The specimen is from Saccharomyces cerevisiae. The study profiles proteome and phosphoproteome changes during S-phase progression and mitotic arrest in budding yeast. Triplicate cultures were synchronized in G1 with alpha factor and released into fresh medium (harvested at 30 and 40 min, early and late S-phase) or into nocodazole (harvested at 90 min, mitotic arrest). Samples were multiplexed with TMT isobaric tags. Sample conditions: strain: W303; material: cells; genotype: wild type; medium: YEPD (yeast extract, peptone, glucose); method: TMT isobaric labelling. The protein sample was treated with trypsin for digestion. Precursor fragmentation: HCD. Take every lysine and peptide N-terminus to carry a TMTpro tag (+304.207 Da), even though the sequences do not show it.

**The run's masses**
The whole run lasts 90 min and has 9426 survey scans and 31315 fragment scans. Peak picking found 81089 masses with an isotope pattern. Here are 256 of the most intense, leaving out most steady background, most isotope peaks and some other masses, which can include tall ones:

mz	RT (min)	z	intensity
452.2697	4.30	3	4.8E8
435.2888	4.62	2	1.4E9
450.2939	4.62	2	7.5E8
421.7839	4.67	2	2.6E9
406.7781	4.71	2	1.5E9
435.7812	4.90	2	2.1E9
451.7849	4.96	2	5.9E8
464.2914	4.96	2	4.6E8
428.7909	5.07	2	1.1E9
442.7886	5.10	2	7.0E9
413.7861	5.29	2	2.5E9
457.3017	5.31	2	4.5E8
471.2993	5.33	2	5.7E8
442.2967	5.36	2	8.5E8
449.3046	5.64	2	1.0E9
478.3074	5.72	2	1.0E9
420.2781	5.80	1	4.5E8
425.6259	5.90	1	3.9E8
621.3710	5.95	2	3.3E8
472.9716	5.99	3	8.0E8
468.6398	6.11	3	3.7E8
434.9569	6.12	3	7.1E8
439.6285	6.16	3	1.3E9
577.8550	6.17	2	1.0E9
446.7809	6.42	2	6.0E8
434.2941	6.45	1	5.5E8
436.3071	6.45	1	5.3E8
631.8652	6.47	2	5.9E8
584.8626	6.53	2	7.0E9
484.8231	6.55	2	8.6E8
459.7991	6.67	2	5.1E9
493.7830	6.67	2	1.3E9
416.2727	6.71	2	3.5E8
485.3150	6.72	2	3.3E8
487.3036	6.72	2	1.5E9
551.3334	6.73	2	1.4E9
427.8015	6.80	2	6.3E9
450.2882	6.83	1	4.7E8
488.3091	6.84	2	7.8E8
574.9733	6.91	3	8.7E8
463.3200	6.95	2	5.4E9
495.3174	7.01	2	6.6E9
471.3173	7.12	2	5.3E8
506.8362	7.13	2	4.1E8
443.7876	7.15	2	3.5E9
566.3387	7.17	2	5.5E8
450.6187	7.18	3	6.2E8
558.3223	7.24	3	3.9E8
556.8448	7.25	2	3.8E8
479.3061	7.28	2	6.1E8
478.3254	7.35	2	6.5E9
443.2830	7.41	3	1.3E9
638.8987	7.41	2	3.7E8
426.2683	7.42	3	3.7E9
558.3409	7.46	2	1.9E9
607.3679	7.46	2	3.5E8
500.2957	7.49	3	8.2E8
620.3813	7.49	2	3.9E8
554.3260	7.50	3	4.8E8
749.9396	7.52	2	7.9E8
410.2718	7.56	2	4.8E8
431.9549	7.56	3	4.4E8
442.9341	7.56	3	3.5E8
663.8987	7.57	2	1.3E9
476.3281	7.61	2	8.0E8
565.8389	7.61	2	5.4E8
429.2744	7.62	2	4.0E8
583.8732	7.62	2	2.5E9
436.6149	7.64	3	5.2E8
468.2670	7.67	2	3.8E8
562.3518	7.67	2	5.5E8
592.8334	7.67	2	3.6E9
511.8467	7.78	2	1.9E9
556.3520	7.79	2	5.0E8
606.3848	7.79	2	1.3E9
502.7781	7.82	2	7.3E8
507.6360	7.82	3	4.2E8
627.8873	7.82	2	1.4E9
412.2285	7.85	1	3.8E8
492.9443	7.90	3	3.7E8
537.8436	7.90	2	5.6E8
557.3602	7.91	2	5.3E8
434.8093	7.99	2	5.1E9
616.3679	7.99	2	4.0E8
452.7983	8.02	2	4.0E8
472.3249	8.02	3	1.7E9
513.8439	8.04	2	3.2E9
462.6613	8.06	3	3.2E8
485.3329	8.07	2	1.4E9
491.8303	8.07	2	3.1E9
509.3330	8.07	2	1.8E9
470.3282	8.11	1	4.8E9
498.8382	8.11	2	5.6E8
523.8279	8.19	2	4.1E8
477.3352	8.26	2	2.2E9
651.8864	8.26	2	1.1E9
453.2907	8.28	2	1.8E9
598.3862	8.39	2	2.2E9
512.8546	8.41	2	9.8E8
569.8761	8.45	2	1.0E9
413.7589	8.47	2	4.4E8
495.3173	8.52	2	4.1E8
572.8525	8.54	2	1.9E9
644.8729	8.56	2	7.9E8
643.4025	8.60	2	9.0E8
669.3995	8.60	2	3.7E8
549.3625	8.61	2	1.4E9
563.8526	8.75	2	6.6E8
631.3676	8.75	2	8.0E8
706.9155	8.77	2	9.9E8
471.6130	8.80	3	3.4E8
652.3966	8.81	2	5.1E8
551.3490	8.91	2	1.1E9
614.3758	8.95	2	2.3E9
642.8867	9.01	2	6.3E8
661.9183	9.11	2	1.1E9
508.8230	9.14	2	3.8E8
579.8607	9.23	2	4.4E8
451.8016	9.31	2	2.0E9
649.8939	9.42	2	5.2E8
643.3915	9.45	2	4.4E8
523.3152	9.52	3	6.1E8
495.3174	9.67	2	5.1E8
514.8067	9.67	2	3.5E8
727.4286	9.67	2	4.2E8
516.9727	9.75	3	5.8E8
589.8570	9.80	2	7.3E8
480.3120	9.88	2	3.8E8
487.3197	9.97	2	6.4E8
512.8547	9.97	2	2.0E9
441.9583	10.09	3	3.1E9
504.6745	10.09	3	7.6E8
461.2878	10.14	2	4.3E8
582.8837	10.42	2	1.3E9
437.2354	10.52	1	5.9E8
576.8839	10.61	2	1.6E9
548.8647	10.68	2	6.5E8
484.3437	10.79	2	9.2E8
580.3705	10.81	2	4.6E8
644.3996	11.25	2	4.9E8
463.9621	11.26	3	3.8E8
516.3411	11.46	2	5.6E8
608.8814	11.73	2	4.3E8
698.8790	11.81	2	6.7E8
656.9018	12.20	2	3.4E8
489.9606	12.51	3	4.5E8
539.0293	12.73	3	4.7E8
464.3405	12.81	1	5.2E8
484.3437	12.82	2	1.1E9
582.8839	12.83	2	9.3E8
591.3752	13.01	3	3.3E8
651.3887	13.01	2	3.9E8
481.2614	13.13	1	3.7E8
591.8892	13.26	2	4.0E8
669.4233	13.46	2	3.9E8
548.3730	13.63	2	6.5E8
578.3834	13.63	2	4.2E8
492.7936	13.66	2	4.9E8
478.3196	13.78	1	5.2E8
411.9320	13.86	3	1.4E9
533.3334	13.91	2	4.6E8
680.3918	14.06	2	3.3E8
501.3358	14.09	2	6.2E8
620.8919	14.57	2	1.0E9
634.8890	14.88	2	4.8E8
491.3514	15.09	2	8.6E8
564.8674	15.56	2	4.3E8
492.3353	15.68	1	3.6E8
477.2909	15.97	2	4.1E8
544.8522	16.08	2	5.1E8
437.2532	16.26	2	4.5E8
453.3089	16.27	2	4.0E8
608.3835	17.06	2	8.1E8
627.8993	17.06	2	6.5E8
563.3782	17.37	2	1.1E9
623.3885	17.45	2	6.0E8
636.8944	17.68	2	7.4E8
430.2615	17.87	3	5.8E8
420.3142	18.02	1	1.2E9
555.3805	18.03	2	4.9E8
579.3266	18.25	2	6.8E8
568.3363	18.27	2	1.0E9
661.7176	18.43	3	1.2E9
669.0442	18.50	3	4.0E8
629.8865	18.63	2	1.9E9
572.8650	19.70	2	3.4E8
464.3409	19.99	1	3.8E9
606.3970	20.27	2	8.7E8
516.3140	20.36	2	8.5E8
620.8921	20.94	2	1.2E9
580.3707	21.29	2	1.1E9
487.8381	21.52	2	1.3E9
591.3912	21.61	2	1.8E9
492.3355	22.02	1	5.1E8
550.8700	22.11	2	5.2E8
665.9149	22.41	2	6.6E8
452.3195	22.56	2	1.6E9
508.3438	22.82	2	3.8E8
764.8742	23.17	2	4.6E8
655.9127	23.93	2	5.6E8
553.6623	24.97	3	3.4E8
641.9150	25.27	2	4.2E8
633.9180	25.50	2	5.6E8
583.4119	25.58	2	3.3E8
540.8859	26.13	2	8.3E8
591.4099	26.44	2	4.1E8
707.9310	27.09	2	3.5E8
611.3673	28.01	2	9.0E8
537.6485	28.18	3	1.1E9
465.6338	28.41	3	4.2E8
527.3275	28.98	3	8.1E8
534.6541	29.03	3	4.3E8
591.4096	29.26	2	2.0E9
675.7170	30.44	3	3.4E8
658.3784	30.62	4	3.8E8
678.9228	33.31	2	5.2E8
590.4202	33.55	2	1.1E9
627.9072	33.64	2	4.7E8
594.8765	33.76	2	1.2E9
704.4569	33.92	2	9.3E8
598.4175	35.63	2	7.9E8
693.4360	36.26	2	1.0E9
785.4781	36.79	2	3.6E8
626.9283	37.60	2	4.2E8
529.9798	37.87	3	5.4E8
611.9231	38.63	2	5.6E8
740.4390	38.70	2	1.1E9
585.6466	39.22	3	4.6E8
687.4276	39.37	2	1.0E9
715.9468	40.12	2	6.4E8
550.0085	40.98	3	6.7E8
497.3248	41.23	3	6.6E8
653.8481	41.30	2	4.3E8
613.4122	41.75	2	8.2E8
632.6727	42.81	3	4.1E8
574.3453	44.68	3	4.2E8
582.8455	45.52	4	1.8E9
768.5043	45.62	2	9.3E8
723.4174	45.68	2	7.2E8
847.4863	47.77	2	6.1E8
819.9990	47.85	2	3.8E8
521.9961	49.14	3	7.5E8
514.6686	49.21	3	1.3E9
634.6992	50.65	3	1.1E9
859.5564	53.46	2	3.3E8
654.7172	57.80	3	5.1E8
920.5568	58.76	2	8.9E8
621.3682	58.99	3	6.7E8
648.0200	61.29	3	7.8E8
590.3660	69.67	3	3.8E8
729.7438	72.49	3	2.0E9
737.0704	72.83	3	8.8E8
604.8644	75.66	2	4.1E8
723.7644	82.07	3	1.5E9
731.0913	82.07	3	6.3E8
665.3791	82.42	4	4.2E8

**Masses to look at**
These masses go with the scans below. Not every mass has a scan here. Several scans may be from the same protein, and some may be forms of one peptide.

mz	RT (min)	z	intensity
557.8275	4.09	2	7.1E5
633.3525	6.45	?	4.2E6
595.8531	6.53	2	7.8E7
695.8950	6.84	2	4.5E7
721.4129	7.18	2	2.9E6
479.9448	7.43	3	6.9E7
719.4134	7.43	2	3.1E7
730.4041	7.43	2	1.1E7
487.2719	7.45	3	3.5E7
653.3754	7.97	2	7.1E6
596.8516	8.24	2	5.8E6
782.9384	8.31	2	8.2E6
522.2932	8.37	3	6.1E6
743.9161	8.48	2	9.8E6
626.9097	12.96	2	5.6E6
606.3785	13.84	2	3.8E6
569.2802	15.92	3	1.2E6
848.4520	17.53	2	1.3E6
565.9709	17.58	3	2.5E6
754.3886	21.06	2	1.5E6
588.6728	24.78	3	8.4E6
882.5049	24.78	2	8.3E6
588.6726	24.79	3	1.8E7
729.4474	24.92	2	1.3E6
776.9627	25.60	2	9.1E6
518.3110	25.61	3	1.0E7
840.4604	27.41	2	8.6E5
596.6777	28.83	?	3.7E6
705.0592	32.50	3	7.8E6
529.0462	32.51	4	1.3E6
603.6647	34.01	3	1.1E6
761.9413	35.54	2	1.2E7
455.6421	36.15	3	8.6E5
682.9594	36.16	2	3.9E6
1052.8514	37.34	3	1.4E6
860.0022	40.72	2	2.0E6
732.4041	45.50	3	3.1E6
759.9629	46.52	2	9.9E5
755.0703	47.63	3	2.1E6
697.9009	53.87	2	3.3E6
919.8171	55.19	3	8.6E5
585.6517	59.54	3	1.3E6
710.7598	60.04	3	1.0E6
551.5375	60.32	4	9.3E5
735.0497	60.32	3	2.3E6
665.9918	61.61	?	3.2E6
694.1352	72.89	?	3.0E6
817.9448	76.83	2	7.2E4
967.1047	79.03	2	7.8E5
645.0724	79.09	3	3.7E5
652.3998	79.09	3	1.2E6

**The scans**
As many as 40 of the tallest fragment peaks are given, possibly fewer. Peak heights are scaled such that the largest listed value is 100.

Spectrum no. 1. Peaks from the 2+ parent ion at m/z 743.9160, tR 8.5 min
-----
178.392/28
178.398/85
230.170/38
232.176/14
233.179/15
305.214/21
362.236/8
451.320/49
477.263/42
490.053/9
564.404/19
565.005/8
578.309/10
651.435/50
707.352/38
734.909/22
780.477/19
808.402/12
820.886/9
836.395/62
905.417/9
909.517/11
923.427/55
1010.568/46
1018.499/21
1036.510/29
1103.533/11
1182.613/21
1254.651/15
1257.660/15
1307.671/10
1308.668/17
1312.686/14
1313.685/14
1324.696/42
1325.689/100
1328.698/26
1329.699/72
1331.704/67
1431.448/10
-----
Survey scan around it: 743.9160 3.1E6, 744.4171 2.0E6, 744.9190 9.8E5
Sequence: GDTEESLK
Conf.: high
Not ruled out: -
Protein: Superoxide dismutase [Cu-Zn] (SOD1, P00445)
Annotated peaks: b5 (836.395), b6 (923.427), y3 (651.435), y1 (451.320), y6 (1010.568), b2 (477.263), b4 (707.352), b7 (1036.510), precursor-H2O(2+) (734.909), intact tag (305.214), b7-H2O (1018.499), y2 (564.404), y4 (780.477), a5 (808.402), y5 (909.517), b3 (578.309), b6-H2O (905.417), b1 (362.236)

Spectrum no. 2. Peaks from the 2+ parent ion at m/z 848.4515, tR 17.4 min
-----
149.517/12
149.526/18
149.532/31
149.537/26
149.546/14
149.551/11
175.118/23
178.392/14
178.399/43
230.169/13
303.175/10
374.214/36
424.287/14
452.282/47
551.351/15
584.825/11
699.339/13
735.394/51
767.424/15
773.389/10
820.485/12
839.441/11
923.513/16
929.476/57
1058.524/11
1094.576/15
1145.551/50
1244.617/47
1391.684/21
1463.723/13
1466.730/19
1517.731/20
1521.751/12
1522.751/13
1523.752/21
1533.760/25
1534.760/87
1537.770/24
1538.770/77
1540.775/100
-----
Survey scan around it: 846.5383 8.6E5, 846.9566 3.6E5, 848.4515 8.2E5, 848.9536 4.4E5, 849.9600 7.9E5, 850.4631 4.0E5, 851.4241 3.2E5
Sequence: FVSEGVGNVEAQR
Conf.: high
Not ruled out: -
Protein: Protein FYV6 (FYV6, P53913)
Annotated peaks: y9 (929.476), y11 (1145.551), b1 (452.282), y12 (1244.617), y3 (374.214), y1 (175.118), b6 (923.513), b2 (551.351), b4 (767.424), b8 (1094.576), a1 (424.287), y6-NH3 (699.339), precursor-H2O(2+) (839.441), y10 (1058.524), y2 (303.175), y7 (773.389)

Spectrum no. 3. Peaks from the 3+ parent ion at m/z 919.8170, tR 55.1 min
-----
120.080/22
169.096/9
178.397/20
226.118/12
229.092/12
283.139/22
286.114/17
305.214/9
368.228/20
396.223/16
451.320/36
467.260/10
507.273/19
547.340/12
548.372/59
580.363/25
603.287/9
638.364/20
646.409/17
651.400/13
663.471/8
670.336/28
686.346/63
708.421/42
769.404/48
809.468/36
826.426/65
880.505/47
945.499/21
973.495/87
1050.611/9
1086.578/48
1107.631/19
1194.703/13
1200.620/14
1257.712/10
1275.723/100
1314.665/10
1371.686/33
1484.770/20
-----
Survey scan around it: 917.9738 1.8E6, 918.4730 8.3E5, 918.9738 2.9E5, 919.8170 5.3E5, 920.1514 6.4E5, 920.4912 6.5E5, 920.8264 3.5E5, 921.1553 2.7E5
Sequence: VESNGDTNNMFSSPAGLALPK
Conf.: low
Not ruled out: -
Protein: Transcription initiation factor TFIID subunit 4 (TAF4, P50105), if the peptide is right
Annotated peaks: y2 (548.372), y1 (451.320), immonium F (120.080), intact tag (305.214)

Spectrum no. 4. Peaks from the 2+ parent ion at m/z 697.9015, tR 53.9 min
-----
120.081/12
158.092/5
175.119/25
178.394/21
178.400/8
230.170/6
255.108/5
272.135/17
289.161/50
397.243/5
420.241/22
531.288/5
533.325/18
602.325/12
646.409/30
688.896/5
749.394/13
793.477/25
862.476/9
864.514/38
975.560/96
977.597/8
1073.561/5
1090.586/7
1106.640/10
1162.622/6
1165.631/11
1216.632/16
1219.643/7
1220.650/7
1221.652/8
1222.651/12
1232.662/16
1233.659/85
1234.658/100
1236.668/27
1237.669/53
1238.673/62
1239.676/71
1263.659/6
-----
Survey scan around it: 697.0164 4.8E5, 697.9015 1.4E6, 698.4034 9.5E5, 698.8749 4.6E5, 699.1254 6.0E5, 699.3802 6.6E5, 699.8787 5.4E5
Sequence: DLLFALENR
Conf.: high
Not ruled out: -
Protein: Transcription initiation factor TFIID subunit 4 (TAF4, P50105)
Annotated peaks: y8 (975.560), y2 (289.161), b5 (864.514), b3 (646.409), b4 (793.477), y1 (175.119), b1 (420.241), b2 (533.325), y2-NH3 (272.135), y6 (749.394), y5 (602.325), immonium F (120.081), b7 (1106.640), y7 (862.476), b6 (977.597), precursor-H2O(2+) (688.896), y4 (531.288), y1-NH3 (158.092)

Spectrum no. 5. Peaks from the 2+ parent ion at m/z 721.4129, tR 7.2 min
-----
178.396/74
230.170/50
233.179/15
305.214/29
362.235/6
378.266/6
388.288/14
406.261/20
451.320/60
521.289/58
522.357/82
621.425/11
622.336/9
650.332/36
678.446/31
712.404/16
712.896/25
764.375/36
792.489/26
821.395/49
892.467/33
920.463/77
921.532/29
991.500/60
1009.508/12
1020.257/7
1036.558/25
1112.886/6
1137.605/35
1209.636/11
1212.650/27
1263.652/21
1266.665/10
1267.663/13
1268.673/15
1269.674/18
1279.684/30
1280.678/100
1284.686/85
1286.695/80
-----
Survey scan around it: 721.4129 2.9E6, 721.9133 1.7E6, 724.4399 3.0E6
Sequence: TDENGVAK
Conf.: high
Not ruled out: -
Protein: Superoxide dismutase [Cu-Zn] (SOD1, P00445)
Annotated peaks: y2 (522.357), b6 (920.463), y1 (451.320), b7 (991.500), b2 (521.289), b5 (821.395), b3 (650.332), b4 (764.375), a6 (892.467), y4 (678.446), y6 (921.532), intact tag (305.214), y5 (792.489), y7 (1036.558), precursor-NH3(2+) (712.896), b1 (406.261), precursor-H2O(2+) (712.404), y3 (621.425), a3 (622.336), a1 (378.266)

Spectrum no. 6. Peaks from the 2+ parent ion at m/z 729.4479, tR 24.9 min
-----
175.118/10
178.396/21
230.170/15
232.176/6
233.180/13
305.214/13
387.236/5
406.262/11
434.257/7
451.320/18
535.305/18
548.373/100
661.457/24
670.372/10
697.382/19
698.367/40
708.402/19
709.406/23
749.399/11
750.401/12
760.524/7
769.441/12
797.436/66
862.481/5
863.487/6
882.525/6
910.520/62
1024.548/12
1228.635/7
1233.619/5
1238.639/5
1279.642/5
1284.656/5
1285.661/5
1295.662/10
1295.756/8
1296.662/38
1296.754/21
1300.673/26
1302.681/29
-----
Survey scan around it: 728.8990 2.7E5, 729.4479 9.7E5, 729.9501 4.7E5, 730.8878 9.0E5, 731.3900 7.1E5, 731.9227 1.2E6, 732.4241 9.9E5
Sequence: TEYVLPK
Conf.: high
Not ruled out: -
Protein: Alpha-mannosidase (AMS1, P22855)
Annotated peaks: y2 (548.373), b4 (797.436), b5 (910.520), b3 (698.367), y3 (661.457), y1 (451.320), b2 (535.305), intact tag (305.214), a4 (769.441), b1 (406.262), a3 (670.372), y4 (760.524), a5 (882.525)

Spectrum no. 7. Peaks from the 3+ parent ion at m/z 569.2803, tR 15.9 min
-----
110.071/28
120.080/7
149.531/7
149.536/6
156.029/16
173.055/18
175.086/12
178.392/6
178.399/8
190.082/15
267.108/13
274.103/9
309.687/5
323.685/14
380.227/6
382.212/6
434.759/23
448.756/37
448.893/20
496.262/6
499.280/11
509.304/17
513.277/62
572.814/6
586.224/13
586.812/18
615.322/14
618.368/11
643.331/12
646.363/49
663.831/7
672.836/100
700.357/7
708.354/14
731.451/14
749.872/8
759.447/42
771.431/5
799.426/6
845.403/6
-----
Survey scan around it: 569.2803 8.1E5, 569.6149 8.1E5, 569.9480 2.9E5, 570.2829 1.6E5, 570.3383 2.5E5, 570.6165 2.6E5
Sequence: GFHIHEFGDATNG
Conf.: high
Not ruled out: -
Protein: Superoxide dismutase [Cu-Zn] (SOD1, P00445)
Annotated peaks: b9(2+) (672.836), b6(2+) (513.277), b3 (646.363), b4 (759.447), b5(2+) (448.756), immonium H (110.071), y2-NH3 (173.055), b7(2+) (586.812), b2 (509.304), y2 (190.082), b8(2+) (615.322), b10(2+) (708.354), a4 (731.451), b3(2+) (323.685), int(HE) (267.108), a3 (618.368), y3-NH3 (274.103), b11-H2O(2+) (749.872), b9-H2O(2+) (663.831), immonium F (120.080), b4(2+) (380.227)

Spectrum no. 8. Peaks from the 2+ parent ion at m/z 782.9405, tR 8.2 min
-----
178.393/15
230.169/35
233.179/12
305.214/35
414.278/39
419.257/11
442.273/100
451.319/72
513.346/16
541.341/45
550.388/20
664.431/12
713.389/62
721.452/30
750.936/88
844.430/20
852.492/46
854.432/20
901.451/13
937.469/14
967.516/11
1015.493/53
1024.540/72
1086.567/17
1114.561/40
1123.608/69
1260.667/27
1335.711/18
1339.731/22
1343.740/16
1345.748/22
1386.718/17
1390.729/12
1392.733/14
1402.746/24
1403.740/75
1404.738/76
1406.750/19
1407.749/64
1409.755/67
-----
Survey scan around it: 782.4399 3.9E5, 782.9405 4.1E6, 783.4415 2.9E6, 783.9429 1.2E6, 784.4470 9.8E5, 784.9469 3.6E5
Sequence: HVGDMGNVK
Conf.: high
Not ruled out: -
Protein: Superoxide dismutase [Cu-Zn] (SOD1, P00445)
Annotated peaks: b1 (442.273), y7 (1024.540), y1 (451.319), y8 (1123.608), b4 (713.389), b7 (1015.493), y5 (852.492), b2 (541.341), b8 (1114.561), a1 (414.278), intact tag (305.214), y4 (721.452), b5 (844.430), y2 (550.388), a8 (1086.567), a2 (513.346), b6 (901.451), y3 (664.431), y6 (967.516)

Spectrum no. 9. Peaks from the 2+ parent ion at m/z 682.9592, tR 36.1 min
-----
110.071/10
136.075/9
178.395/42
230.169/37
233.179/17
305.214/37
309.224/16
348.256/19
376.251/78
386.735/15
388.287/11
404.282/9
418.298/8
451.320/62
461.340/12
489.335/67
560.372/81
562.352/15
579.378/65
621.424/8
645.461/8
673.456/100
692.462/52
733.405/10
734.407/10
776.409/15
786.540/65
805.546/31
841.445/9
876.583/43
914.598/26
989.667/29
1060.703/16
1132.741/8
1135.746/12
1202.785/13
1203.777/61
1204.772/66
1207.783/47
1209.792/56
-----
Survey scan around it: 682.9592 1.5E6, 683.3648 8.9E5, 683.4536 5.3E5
Sequence: AIALIQK
Conf.: high
Not ruled out: -
Protein: Transcription initiation factor TFIID subunit 4 (TAF4, P50105)
Annotated peaks: b4 (673.456), b3 (560.372), b1 (376.251), b2 (489.335), b5 (786.540), y2 (579.378), y1 (451.320), y3 (692.462), y5 (876.583), intact tag (305.214), y4 (805.546), y6 (989.667), b6 (914.598), a1 (348.256), y2-NH3 (562.352), a2 (461.340), a4 (645.461)

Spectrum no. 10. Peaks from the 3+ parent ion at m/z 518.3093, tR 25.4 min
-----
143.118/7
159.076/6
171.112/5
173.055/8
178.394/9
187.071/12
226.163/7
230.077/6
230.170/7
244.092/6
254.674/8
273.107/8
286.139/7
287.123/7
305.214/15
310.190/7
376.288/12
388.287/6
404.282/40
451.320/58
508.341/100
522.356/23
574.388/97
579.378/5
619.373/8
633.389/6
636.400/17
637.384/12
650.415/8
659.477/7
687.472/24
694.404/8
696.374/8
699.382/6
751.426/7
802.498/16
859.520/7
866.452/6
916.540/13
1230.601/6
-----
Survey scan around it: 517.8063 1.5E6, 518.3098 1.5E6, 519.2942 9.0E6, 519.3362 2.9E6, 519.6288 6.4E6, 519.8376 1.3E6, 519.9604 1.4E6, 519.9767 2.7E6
Sequence: VLGIDGGEGK
Conf.: high
Not ruled out: -
Protein: Alcohol dehydrogenase 1 (ADH1, P00330)
Annotated peaks: y2 (508.341), b3 (574.388), y1 (451.320), b1 (404.282), b4 (687.472), b5 (802.498), intact tag (305.214), b7 (916.540), y3 (637.384), a1 (376.288), int(GE) (187.071), y4 (694.404), y3-H2O (619.373), y2(2+) (254.674), int(DG) (173.055), b6 (859.520), y1(2+) (226.163), a4 (659.477), y5 (751.426), int(GID) (286.139), int(LG-CO) (143.118), y3-H2O(2+) (310.190), int(DGG) (230.077), int(GGE) (244.092), int(GE-CO) (159.076), y6 (866.452), int(LG) (171.112)

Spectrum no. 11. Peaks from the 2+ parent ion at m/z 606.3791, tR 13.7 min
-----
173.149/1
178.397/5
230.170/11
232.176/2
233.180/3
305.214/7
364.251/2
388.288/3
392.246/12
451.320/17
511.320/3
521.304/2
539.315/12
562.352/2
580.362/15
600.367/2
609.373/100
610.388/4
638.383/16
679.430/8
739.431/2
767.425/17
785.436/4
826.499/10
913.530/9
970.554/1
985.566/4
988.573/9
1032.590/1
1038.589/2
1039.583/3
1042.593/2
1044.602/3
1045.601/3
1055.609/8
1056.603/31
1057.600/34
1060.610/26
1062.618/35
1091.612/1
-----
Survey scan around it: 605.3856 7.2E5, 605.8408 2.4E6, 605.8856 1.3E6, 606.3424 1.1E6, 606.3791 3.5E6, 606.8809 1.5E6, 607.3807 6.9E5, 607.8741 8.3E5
Sequence: no peptide assigned

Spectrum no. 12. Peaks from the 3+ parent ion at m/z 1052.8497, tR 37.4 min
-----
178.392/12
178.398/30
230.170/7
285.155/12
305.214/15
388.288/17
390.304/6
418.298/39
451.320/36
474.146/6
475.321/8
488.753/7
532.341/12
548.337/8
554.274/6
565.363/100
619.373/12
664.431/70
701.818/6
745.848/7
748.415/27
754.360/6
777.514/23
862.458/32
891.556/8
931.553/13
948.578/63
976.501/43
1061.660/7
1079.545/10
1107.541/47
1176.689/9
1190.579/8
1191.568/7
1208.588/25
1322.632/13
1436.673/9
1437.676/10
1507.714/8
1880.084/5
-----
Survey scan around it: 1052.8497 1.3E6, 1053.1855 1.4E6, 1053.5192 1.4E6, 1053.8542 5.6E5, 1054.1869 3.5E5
Sequence: LGGSENNMTNNADDNEDIGNLVNK
Conf.: high
Not ruled out: -
Protein: Pre-rRNA-processing protein ESF1 (ESF1, Q06344)
Annotated peaks: y2 (565.363), y3 (664.431), y6 (948.578), b8 (1107.541), b7 (976.501), b1 (418.298), y1 (451.320), b6 (862.458), b5 (748.415), b9 (1208.588), y4 (777.514), intact tag (305.214), y6-NH3 (931.553), b10 (1322.632), b4 (619.373), int(IGN) (285.155), b3 (532.341), a8 (1079.545), b11 iso1 (1437.676), y8 (1176.689), b11 (1436.673), y5 (891.556), b12 (1507.714), b2 (475.321), b9-H2O (1190.579), y2-NH3 (548.337), b9-NH3 (1191.568), y7 (1061.660), int(DDNE) (474.146), a1 (390.304)

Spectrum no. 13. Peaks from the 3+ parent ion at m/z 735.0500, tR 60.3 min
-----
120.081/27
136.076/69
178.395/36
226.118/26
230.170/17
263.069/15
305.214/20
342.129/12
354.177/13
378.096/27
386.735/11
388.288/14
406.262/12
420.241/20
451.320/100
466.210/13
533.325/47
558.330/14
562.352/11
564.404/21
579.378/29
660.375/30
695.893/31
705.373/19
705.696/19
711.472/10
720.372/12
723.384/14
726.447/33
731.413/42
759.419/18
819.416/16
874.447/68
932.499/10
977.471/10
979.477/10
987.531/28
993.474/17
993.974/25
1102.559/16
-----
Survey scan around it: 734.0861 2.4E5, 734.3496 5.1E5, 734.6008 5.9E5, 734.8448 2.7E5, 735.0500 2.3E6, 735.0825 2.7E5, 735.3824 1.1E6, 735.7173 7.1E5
Sequence: DLPEDIDM[Oxidation]DLFQK
Conf.: high
Not ruled out: -
Protein: Sodium/potassium exporting P-type ATPase 1 (ENA1, P13587) (or a close relative)
Annotated peaks: y1 (451.320), b5 (874.447), b2 (533.325), y3 (726.447), y2 (579.378), b6 (987.531), immonium F (120.081), int(DM[Oxidation]D) (378.096), intact tag (305.214), b1 (420.241), b4 (759.419), b7 (1102.559), int(DM[Oxidation]) (263.069), int(PED) (342.129), y2-NH3 (562.352)

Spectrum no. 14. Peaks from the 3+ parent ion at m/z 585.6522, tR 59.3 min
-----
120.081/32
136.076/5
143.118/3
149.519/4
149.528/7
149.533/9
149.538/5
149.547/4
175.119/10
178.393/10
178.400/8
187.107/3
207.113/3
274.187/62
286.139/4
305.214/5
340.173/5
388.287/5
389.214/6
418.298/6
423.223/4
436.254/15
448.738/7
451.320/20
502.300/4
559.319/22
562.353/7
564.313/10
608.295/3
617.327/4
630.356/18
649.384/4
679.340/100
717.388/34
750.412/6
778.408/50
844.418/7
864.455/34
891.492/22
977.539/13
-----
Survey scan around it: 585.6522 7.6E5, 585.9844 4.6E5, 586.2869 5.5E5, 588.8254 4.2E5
Sequence: MQDVLFSAGIDVR
Conf.: high
Not ruled out: -
Protein: Transcription initiation factor TFIID subunit 4 (TAF4, P50105)
Annotated peaks: b3 (679.340), y2 (274.187), b4 (778.408), y7 (717.388), y8 (864.455), immonium F (120.081), y5 (559.319), b5 (891.492), y6 (630.356), b1 (436.254), y9 (977.539), b2 (564.313), y1 (175.119), y3 (389.214), a4 (750.412), intact tag (305.214), y4 (502.300), int(GID) (286.139)

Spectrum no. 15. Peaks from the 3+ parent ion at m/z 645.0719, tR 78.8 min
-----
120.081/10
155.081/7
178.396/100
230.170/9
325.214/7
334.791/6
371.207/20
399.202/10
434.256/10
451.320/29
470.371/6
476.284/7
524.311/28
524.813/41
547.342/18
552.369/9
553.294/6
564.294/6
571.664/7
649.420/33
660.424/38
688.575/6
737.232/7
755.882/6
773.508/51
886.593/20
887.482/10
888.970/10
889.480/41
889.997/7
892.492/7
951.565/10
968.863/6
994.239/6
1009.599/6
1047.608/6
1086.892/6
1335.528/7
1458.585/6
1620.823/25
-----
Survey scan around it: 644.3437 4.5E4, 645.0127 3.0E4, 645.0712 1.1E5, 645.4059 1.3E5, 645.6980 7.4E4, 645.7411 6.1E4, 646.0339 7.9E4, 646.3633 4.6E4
Sequence: ELLLIPPGFPTK
Conf.: high
Not ruled out: -
Protein: SAGA complex subunit SGF29 (SGF29, P25554)
Annotated peaks: b4 (773.508), b3 (660.424), y3 (649.420), y1 (451.320), y7(2+) (524.311), b5 (886.593), b2 (547.342), immonium F (120.081), b1 (434.256), int(PPGF) (399.202), y2 (552.369), y3(2+) (325.214), y7 (1047.608)

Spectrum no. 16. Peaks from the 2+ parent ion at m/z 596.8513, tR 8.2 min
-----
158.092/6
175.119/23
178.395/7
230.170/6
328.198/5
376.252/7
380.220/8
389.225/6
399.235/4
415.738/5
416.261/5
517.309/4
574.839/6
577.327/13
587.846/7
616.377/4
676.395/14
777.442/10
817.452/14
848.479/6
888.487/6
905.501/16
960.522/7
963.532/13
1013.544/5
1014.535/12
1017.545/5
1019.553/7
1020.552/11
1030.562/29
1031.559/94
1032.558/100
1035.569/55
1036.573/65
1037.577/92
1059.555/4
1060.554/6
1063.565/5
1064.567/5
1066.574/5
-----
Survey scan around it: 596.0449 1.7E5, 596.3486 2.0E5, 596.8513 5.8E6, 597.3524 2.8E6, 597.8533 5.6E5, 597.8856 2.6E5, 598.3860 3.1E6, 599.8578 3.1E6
Sequence: ASNVTAGLR
Conf.: high
Not ruled out: -
Protein: Transcription initiation factor TFIID subunit 4 (TAF4, P50105)
Annotated peaks: y1 (175.119), b7 (905.501), b4 (676.395), y8 (817.452), b3 (577.327), b5 (777.442), b1 (376.252), precursor-H2O(2+) (587.846), b6 (848.479), y1-NH3 (158.092), y3-NH3 (328.198), y4 (416.261), y4-NH3 (399.235), y6 (616.377), y5 (517.309)

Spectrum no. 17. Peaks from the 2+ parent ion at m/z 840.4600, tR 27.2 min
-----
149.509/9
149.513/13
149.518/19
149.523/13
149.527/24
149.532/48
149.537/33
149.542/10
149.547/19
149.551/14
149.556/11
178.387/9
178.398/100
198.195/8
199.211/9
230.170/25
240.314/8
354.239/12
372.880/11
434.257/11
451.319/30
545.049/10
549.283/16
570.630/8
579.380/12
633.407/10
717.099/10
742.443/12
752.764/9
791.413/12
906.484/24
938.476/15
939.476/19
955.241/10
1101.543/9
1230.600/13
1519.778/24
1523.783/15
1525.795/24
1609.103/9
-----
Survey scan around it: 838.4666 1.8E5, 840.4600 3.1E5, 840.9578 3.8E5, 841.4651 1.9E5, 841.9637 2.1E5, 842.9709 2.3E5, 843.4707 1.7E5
Sequence: EDLEFYQK
Conf.: fairly high
Not ruled out: -
Protein: Protein FYV6 (FYV6, P53913)
Annotated peaks: y1 (451.319), b2 (549.283), b5 (938.476), y2 (579.380), y3 (742.443), b4 (791.413), b1 (434.257), b6 (1101.543)

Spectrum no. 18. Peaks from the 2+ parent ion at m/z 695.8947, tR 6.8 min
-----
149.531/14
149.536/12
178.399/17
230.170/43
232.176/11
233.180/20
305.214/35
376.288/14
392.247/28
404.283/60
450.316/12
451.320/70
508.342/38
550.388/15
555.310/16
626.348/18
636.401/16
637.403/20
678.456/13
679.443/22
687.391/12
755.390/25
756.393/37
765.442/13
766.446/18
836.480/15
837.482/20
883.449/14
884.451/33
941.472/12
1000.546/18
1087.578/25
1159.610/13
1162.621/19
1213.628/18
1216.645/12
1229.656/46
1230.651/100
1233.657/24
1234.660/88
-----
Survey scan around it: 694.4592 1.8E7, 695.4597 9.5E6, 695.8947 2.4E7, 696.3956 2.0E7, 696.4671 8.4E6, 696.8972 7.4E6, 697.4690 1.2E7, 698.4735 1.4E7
Sequence: SYAEQGK
Conf.: high
Not ruled out: -
Protein: 12 kDa heat shock protein (HSP12, P22943)
Annotated peaks: y1 (451.320), y2 (508.342), intact tag (305.214), b1 (392.247), b4 (755.390), b3 (626.348), y3 (636.401), b2 (555.310), y5 (836.480), b5 (883.449), y4 (765.442)

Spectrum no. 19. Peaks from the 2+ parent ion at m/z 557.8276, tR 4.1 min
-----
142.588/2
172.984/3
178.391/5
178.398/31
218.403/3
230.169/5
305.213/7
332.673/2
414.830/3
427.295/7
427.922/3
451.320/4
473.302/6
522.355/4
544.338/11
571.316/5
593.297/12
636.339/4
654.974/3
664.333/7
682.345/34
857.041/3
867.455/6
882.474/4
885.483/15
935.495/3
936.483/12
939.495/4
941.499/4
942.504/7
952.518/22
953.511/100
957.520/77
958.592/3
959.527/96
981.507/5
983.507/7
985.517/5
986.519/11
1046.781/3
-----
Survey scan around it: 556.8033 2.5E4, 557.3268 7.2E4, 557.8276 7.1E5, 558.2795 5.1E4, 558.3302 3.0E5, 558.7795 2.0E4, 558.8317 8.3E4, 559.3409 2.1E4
Sequence: not identified

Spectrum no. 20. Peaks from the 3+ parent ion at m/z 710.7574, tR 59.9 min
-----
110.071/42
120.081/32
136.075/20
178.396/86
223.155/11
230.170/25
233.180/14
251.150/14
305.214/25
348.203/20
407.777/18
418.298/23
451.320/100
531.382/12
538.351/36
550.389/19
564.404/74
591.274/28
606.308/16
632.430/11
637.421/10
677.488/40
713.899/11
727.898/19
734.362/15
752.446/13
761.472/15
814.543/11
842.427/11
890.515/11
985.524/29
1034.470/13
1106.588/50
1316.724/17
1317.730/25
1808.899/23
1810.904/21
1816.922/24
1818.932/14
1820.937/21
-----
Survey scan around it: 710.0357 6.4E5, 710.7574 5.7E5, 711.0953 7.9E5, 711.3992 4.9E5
Sequence: LITEETDPLHIIK
Conf.: high
Not ruled out: -
Protein: tRNA-dihydrouridine(20a/20b) synthase [NAD(P)+] (DUS4, Q06063)
Annotated peaks: y1 (451.320), y2 (564.404), b7 (1106.588), immonium H (110.071), y3 (677.488), b9 iso1 (1317.730), intact tag (305.214), b1 (418.298), int(PLH) (348.203), y4(2+) (407.777), b9 (1316.724), b4 (761.472), int(LH) (251.150), b2 (531.382), b5 (890.515), y4 (814.543), int(LH-CO) (223.155), b3 (632.430)

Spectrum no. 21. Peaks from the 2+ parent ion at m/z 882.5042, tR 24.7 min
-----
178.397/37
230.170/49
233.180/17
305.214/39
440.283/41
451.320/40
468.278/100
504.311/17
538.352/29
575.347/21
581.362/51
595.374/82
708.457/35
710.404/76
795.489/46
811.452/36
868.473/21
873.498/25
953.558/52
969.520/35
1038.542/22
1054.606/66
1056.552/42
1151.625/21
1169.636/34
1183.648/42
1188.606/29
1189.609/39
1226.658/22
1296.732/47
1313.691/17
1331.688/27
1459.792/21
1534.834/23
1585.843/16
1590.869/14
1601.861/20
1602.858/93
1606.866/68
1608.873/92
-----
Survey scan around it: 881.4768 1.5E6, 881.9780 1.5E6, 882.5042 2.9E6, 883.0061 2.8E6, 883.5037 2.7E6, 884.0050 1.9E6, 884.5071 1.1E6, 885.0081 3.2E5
Sequence: YLETGTSLGSK
Conf.: high
Not ruled out: -
Protein: Protein FYV6 (FYV6, P53913)
Annotated peaks: b1 (468.278), y3 (595.374), b3 (710.404), y8 (1054.606), y7 (953.558), b2 (581.362), y10 (1296.732), y5 (795.489), b7 (1056.552), y9 (1183.648), a1 (440.283), y1 (451.320), intact tag (305.214), b4 (811.452), b6 (969.520), y4 (708.457), b8 (1169.636), y2 (538.352), precursor-H2O(2+) (873.498), b7-H2O (1038.542), b9 (1226.658), b8-H2O (1151.625), b5 (868.473), b10 (1313.691)

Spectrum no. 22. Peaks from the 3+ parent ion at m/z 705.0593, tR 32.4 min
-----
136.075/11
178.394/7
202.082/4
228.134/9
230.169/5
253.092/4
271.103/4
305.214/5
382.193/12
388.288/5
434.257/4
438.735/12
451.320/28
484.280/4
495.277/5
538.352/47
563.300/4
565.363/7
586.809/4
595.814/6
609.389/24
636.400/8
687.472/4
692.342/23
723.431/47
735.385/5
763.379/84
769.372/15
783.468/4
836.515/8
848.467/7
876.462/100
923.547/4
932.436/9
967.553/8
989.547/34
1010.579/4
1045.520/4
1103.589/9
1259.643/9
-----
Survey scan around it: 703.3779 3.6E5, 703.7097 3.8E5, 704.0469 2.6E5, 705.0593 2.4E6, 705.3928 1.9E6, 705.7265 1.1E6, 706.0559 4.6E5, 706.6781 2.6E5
Sequence: EEEALLNSSINASK
Conf.: high
Not ruled out: -
Protein: Transcription initiation factor TFIID subunit 4 (TAF4, P50105)
Annotated peaks: b5 (876.462), b4 (763.379), y4 (723.431), y2 (538.352), b6 (989.547), y1 (451.320), y3 (609.389), b3 (692.342), int(LN) (228.134), b7 (1103.589), b9-H2O (1259.643), y5 (836.515), a5 (848.467), intact tag (305.214), a4 (735.385), y6 (923.547), b1 (434.257), b2 (563.300), y7 (1010.579), int(NS) (202.082)

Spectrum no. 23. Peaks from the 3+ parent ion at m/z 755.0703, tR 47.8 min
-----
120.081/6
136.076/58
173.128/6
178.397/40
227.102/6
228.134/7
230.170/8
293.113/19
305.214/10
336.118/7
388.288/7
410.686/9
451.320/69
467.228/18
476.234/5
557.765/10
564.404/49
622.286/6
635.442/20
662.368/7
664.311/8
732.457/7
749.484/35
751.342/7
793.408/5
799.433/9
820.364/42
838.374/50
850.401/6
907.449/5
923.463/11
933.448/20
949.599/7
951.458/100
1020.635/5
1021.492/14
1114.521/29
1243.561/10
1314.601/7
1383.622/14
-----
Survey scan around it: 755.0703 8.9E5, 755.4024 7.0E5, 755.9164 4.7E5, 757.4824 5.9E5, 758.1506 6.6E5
Sequence: EDDSSLYEASLNALK
Conf.: high
Not ruled out: -
Protein: 26S proteasome regulatory subunit RPN1 (RPN1, P38764)
Annotated peaks: b6 (951.458), y1 (451.320), immonium Y (136.076), b5 (838.374), y2 (564.404), b5-H2O (820.364), y4 (749.484), b7 (1114.521), b6-H2O (933.448), y3 (635.442), int(YE) (293.113), b10-H2O (1383.622), a6 (923.463), intact tag (305.214), b8 (1243.561), b3 (664.311), int(LN) (228.134), b9 (1314.601), b4 (751.342), y4-NH3 (732.457), y6 (949.599), y7 (1020.635)

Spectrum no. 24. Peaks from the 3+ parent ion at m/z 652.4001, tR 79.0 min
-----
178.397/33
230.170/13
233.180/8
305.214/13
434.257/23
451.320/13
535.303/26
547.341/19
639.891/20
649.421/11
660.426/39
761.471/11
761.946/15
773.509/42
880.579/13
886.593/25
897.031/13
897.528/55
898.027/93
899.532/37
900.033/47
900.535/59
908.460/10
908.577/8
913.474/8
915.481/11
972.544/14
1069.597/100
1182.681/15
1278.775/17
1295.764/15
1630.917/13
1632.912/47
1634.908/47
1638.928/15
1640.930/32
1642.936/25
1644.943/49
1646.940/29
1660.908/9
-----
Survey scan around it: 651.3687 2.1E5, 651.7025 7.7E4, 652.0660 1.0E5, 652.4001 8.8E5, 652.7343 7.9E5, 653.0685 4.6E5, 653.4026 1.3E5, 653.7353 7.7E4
Sequence: unidentified

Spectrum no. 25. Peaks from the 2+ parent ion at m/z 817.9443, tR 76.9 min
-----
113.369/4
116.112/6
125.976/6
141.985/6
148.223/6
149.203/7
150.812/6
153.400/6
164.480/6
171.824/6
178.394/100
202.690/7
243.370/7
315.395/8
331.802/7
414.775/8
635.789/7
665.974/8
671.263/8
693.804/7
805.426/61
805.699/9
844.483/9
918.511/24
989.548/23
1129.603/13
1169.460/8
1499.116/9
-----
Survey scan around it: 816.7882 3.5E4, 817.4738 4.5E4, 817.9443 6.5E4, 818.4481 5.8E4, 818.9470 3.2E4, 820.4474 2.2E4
Sequence: no reliable match

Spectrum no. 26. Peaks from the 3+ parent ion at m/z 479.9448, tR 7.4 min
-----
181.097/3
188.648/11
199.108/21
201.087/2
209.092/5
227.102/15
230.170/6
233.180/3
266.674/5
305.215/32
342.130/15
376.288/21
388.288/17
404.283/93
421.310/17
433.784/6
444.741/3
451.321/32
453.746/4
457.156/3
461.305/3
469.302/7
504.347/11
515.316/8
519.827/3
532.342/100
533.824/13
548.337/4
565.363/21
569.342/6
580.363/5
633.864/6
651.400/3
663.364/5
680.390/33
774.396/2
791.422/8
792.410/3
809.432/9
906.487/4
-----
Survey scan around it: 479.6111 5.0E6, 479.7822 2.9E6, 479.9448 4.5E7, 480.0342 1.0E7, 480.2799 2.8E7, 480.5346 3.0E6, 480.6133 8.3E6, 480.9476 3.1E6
Sequence: VQPEDNK
Conf.: high
Not ruled out: -
Protein: 12 kDa heat shock protein (HSP12, P22943)
Annotated peaks: b2 (532.342), b1 (404.283), y3 (680.390), intact tag (305.215), y1 (451.321), y2 (565.363), int(PE-CO) (199.108), a1 (376.288), int(PE) (227.102), int(PED) (342.130), a2 (504.347), y4 (809.432), y4-H2O (791.422), b2-NH3 (515.316), y3-NH3 (663.364), int(PE-H2O) (209.092), y2-NH3 (548.337), y5 (906.487), y5(2+) (453.746), y4-NH3 (792.410), y5-H2O(2+) (444.741)

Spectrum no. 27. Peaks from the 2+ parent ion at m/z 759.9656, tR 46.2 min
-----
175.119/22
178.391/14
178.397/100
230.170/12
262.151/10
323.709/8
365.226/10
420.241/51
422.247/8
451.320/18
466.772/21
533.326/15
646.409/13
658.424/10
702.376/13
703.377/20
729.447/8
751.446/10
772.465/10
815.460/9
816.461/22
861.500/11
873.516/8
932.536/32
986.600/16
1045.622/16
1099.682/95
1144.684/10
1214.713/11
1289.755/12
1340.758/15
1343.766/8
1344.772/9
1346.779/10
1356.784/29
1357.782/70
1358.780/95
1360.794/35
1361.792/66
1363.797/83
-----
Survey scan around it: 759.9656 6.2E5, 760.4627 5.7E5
Sequence: DILTNAIVISR
Conf.: high
Not ruled out: -
Protein: Transcription initiation factor TFIID subunit 4 (TAF4, P50105)
Annotated peaks: y10 (1099.682), b1 (420.241), b6 (932.536), y1 (175.119), b7 (1045.622), y9 (986.600), b2 (533.326), b3 (646.409), b5 (861.500), y6 (658.424), precursor-NH3(2+) (751.446), y2 (262.151), y7 (772.465), b8 (1144.684), b4-H2O (729.447), y8 (873.516)

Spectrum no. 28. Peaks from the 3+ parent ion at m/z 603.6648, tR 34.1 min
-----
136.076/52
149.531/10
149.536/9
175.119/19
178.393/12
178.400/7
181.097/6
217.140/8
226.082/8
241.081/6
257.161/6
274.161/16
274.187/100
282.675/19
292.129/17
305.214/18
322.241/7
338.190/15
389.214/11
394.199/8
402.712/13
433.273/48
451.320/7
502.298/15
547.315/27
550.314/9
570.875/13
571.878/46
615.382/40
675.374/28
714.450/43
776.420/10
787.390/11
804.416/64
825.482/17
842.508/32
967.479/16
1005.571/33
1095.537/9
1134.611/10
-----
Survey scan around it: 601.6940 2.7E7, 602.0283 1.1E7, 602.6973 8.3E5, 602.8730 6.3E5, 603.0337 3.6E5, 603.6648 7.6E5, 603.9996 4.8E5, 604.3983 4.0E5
Sequence: QNQEYQVLLDVR
Conf.: high
Not ruled out: -
Annotated peaks: y2 (274.187), b4 (804.416), immonium Y (136.076), b1 (433.273), y6 (714.450), y5 (615.382), y8 (1005.571), y7 (842.508), b3 (675.374), b2 (547.315), y1 (175.119), intact tag (305.214), int(YQ) (292.129), y7-NH3 (825.482), b5 (967.479), y4 (502.298), y3 (389.214), b4-NH3 (787.390), a4 (776.420), y9 (1134.611), b6 (1095.537), y2-NH3 (257.161)

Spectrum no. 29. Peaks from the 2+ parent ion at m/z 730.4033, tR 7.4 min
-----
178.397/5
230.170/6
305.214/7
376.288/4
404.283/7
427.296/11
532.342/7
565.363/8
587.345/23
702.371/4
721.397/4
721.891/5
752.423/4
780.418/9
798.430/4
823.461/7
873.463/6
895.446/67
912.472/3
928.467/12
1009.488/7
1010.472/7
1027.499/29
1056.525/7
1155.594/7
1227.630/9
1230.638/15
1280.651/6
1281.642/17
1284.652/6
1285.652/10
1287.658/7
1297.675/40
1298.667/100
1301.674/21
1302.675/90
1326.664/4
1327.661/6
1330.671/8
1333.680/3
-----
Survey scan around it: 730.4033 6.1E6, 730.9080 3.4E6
Compared with scan 26, the neutral mass is about 21.98 Da heavier. The peaks in common include that scan's b1, b2 and y2. Shifted by that mass: that scan's y3 to 702.371, y5 to 928.467.
Sequence: VQPEDNK plus a sodium ion in place of a proton (+21.982 Da), site not determined
Conf.: fairly high
Not ruled out: -
Protein: 12 kDa heat shock protein (HSP12, P22943)
Annotated peaks: b5 (895.446), y5 (928.467), y2 (565.363), b1 (404.283), b6 (1009.488), y6 (1056.525), b2 (532.342), intact tag (305.214), precursor-NH3(2+) (721.891), y3 (702.371), a1 (376.288), precursor-H2O(2+) (721.397)

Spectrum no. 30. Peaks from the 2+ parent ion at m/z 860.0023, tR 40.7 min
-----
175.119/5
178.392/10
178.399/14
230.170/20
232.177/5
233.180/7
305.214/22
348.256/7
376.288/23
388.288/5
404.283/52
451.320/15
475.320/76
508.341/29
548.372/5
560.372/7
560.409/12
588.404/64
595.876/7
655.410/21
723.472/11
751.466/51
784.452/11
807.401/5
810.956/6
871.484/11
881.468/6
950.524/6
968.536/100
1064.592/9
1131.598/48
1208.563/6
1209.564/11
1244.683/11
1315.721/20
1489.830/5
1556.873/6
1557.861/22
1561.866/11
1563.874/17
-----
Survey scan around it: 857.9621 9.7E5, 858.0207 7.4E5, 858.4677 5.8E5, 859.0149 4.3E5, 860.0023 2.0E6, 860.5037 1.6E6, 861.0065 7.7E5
Sequence: VAIYPSEFGK
Conf.: high
Not ruled out: -
Protein: Pre-rRNA-processing protein ESF1 (ESF1, Q06344)
Annotated peaks: y6 (968.536), b2 (475.320), b3 (588.404), b1 (404.283), b4 (751.466), y7 (1131.598), y2 (508.341), a1 (376.288), intact tag (305.214), y3 (655.410), y9 (1315.721), y1 (451.320), a3 (560.409), y8 (1244.683), y4 (784.452), y5 (871.484), a4 (723.472), b7 (1064.592), y6-H2O (950.524)

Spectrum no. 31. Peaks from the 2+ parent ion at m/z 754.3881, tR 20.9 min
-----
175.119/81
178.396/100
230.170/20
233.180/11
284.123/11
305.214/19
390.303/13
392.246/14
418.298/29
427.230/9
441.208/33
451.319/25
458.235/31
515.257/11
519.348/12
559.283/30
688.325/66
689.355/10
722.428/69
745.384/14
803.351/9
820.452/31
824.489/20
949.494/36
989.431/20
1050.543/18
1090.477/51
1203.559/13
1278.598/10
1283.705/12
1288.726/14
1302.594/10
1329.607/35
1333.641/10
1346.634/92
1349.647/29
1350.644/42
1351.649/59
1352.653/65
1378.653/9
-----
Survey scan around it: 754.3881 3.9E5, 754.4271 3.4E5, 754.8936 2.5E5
Sequence: LTWDETPADR
Conf.: high
Not ruled out: -
Protein: Pre-rRNA-processing protein ESF1 (ESF1, Q06344)
Annotated peaks: y1 (175.119), y6 (688.325), y9 (1090.477), b5 (949.494), y4-NH3 (441.208), y4 (458.235), b4 (820.452), y5 (559.283), b1 (418.298), y8 (989.431), intact tag (305.214), b6 (1050.543), precursor-H2O(2+) (745.384), a1 (390.303), b2 (519.348), int(PAD) (284.123), y7 (803.351)

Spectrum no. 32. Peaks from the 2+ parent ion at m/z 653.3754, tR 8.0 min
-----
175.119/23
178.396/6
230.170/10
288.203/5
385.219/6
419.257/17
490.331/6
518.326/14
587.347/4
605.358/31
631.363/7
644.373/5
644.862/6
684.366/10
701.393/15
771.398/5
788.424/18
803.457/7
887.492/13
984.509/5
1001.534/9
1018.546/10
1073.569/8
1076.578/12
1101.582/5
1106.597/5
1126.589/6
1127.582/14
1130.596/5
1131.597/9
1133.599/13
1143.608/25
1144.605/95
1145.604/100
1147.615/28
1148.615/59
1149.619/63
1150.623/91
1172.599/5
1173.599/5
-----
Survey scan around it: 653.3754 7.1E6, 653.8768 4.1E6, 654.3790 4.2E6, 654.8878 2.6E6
Sequence: NVSPTTNLR
Conf.: high
Not ruled out: -
Protein: Transcription initiation factor TFIID subunit 4 (TAF4, P50105)
Annotated peaks: b3 (605.358), y1 (175.119), y7 (788.424), b1 (419.257), y6 (701.393), b2 (518.326), y8 (887.492), y6-NH3 (684.366), b7 (1018.546), b5 (803.457), precursor-NH3(2+) (644.862), y3-NH3 (385.219), a2 (490.331), precursor-H2O(2+) (644.373), y2 (288.203), y7-NH3 (771.398), b3-H2O (587.347)

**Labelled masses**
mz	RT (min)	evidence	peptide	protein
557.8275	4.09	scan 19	unlabelled	-
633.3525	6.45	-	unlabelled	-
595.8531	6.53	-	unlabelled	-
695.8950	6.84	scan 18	SYAEQGK	HSP12
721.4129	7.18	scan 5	TDENGVAK	SOD1
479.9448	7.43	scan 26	VQPEDNK	HSP12
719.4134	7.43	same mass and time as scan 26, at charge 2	VQPEDNK	HSP12
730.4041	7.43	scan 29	VQPEDNK with a sodium ion in place of a proton (+21.982 Da) (unlocalised)	HSP12
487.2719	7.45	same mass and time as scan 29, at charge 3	VQPEDNK, carrying a sodium ion in place of a proton (+21.982 Da) at an undetermined site	HSP12
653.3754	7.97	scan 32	NVSPTTNLR	TAF4
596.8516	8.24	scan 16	ASNVTAGLR	TAF4
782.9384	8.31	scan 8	HVGDMGNVK	SOD1
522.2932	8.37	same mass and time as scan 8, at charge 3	HVGDMGNVK	SOD1
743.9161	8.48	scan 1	GDTEESLK	SOD1
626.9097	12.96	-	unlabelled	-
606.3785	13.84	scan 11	unlabelled	-
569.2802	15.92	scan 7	GFHIHEFGDATNG	SOD1
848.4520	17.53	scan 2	FVSEGVGNVEAQR	FYV6
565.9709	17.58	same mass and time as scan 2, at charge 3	FVSEGVGNVEAQR	FYV6
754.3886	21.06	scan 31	LTWDETPADR	ESF1
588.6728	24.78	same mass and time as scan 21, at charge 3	YLETGTSLGSK	FYV6
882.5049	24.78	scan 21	YLETGTSLGSK	FYV6
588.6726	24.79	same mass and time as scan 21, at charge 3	YLETGTSLGSK	FYV6
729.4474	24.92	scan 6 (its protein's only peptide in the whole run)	TEYVLPK	AMS1 (rests on one peptide)
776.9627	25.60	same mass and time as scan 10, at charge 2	VLGIDGGEGK	ADH1
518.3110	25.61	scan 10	VLGIDGGEGK	ADH1
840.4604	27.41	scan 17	EDLEFYQK	FYV6
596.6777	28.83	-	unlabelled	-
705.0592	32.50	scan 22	EEEALLNSSINASK	TAF4
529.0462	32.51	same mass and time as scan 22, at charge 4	EEEALLNSSINASK	TAF4
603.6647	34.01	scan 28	QNQEYQVLLDVR	-
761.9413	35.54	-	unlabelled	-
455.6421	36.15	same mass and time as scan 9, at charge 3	AIALIQK	TAF4
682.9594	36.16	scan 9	AIALIQK	TAF4
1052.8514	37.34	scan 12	LGGSENNMTNNADDNEDIGNLVNK	ESF1
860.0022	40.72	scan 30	VAIYPSEFGK	ESF1
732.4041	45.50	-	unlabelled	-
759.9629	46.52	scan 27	DILTNAIVISR	TAF4
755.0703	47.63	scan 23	EDDSSLYEASLNALK	RPN1
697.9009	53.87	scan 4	DLLFALENR	TAF4
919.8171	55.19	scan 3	VESNGDTNNMFSSPAGLALPK (uncertain)	TAF4, if the peptide is right
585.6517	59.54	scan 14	MQDVLFSAGIDVR	TAF4
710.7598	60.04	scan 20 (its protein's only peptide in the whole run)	LITEETDPLHIIK	DUS4 (rests on one peptide)
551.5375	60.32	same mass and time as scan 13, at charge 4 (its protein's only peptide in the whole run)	DLPEDIDM[Oxidation]DLFQK	ENA1 (or a close relative) (rests on one peptide)
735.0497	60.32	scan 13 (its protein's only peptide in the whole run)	DLPEDIDM[Oxidation]DLFQK	ENA1 (or a close relative) (rests on one peptide)
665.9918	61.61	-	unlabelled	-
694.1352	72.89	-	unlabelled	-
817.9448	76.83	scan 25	unlabelled	-
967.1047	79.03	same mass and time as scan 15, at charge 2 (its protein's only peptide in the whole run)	ELLLIPPGFPTK	SGF29 (rests on one peptide)
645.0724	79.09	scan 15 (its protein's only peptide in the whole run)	ELLLIPPGFPTK	SGF29 (rests on one peptide)
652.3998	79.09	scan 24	unlabelled	-

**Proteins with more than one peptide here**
- Scans 1, 5, 7 and 8: 4 peptides of Superoxide dismutase [Cu-Zn] (SOD1, P00445). These scans cover residues 45-57, 81-97 and 130-137 of its 154 residues.
- Scans 2, 17 and 21: 3 peptides of Protein FYV6 (FYV6, P53913). These scans cover residues 20-32, 85-92 and 135-145 of its 173 residues.
- Scans 4, 9, 14, 16, 22, 27 and 32: 7 peptides of Transcription initiation factor TFIID subunit 4 (TAF4, P50105). These scans cover residues 78-86, 144-170, 229-239, 261-267, 300-308 and 363-371 of its 388 residues. Scan 3 may belong here too.
- Scans 12, 30 and 31: 3 peptides of Pre-rRNA-processing protein ESF1 (ESF1, Q06344). These scans cover residues 181-190, 334-343 and 592-615 of its 628 residues.
- Scans 18, 26 and 29: 2 peptides of 12 kDa heat shock protein (HSP12, P22943). These scans cover residues 24-30 and 44-50 of its 109 residues.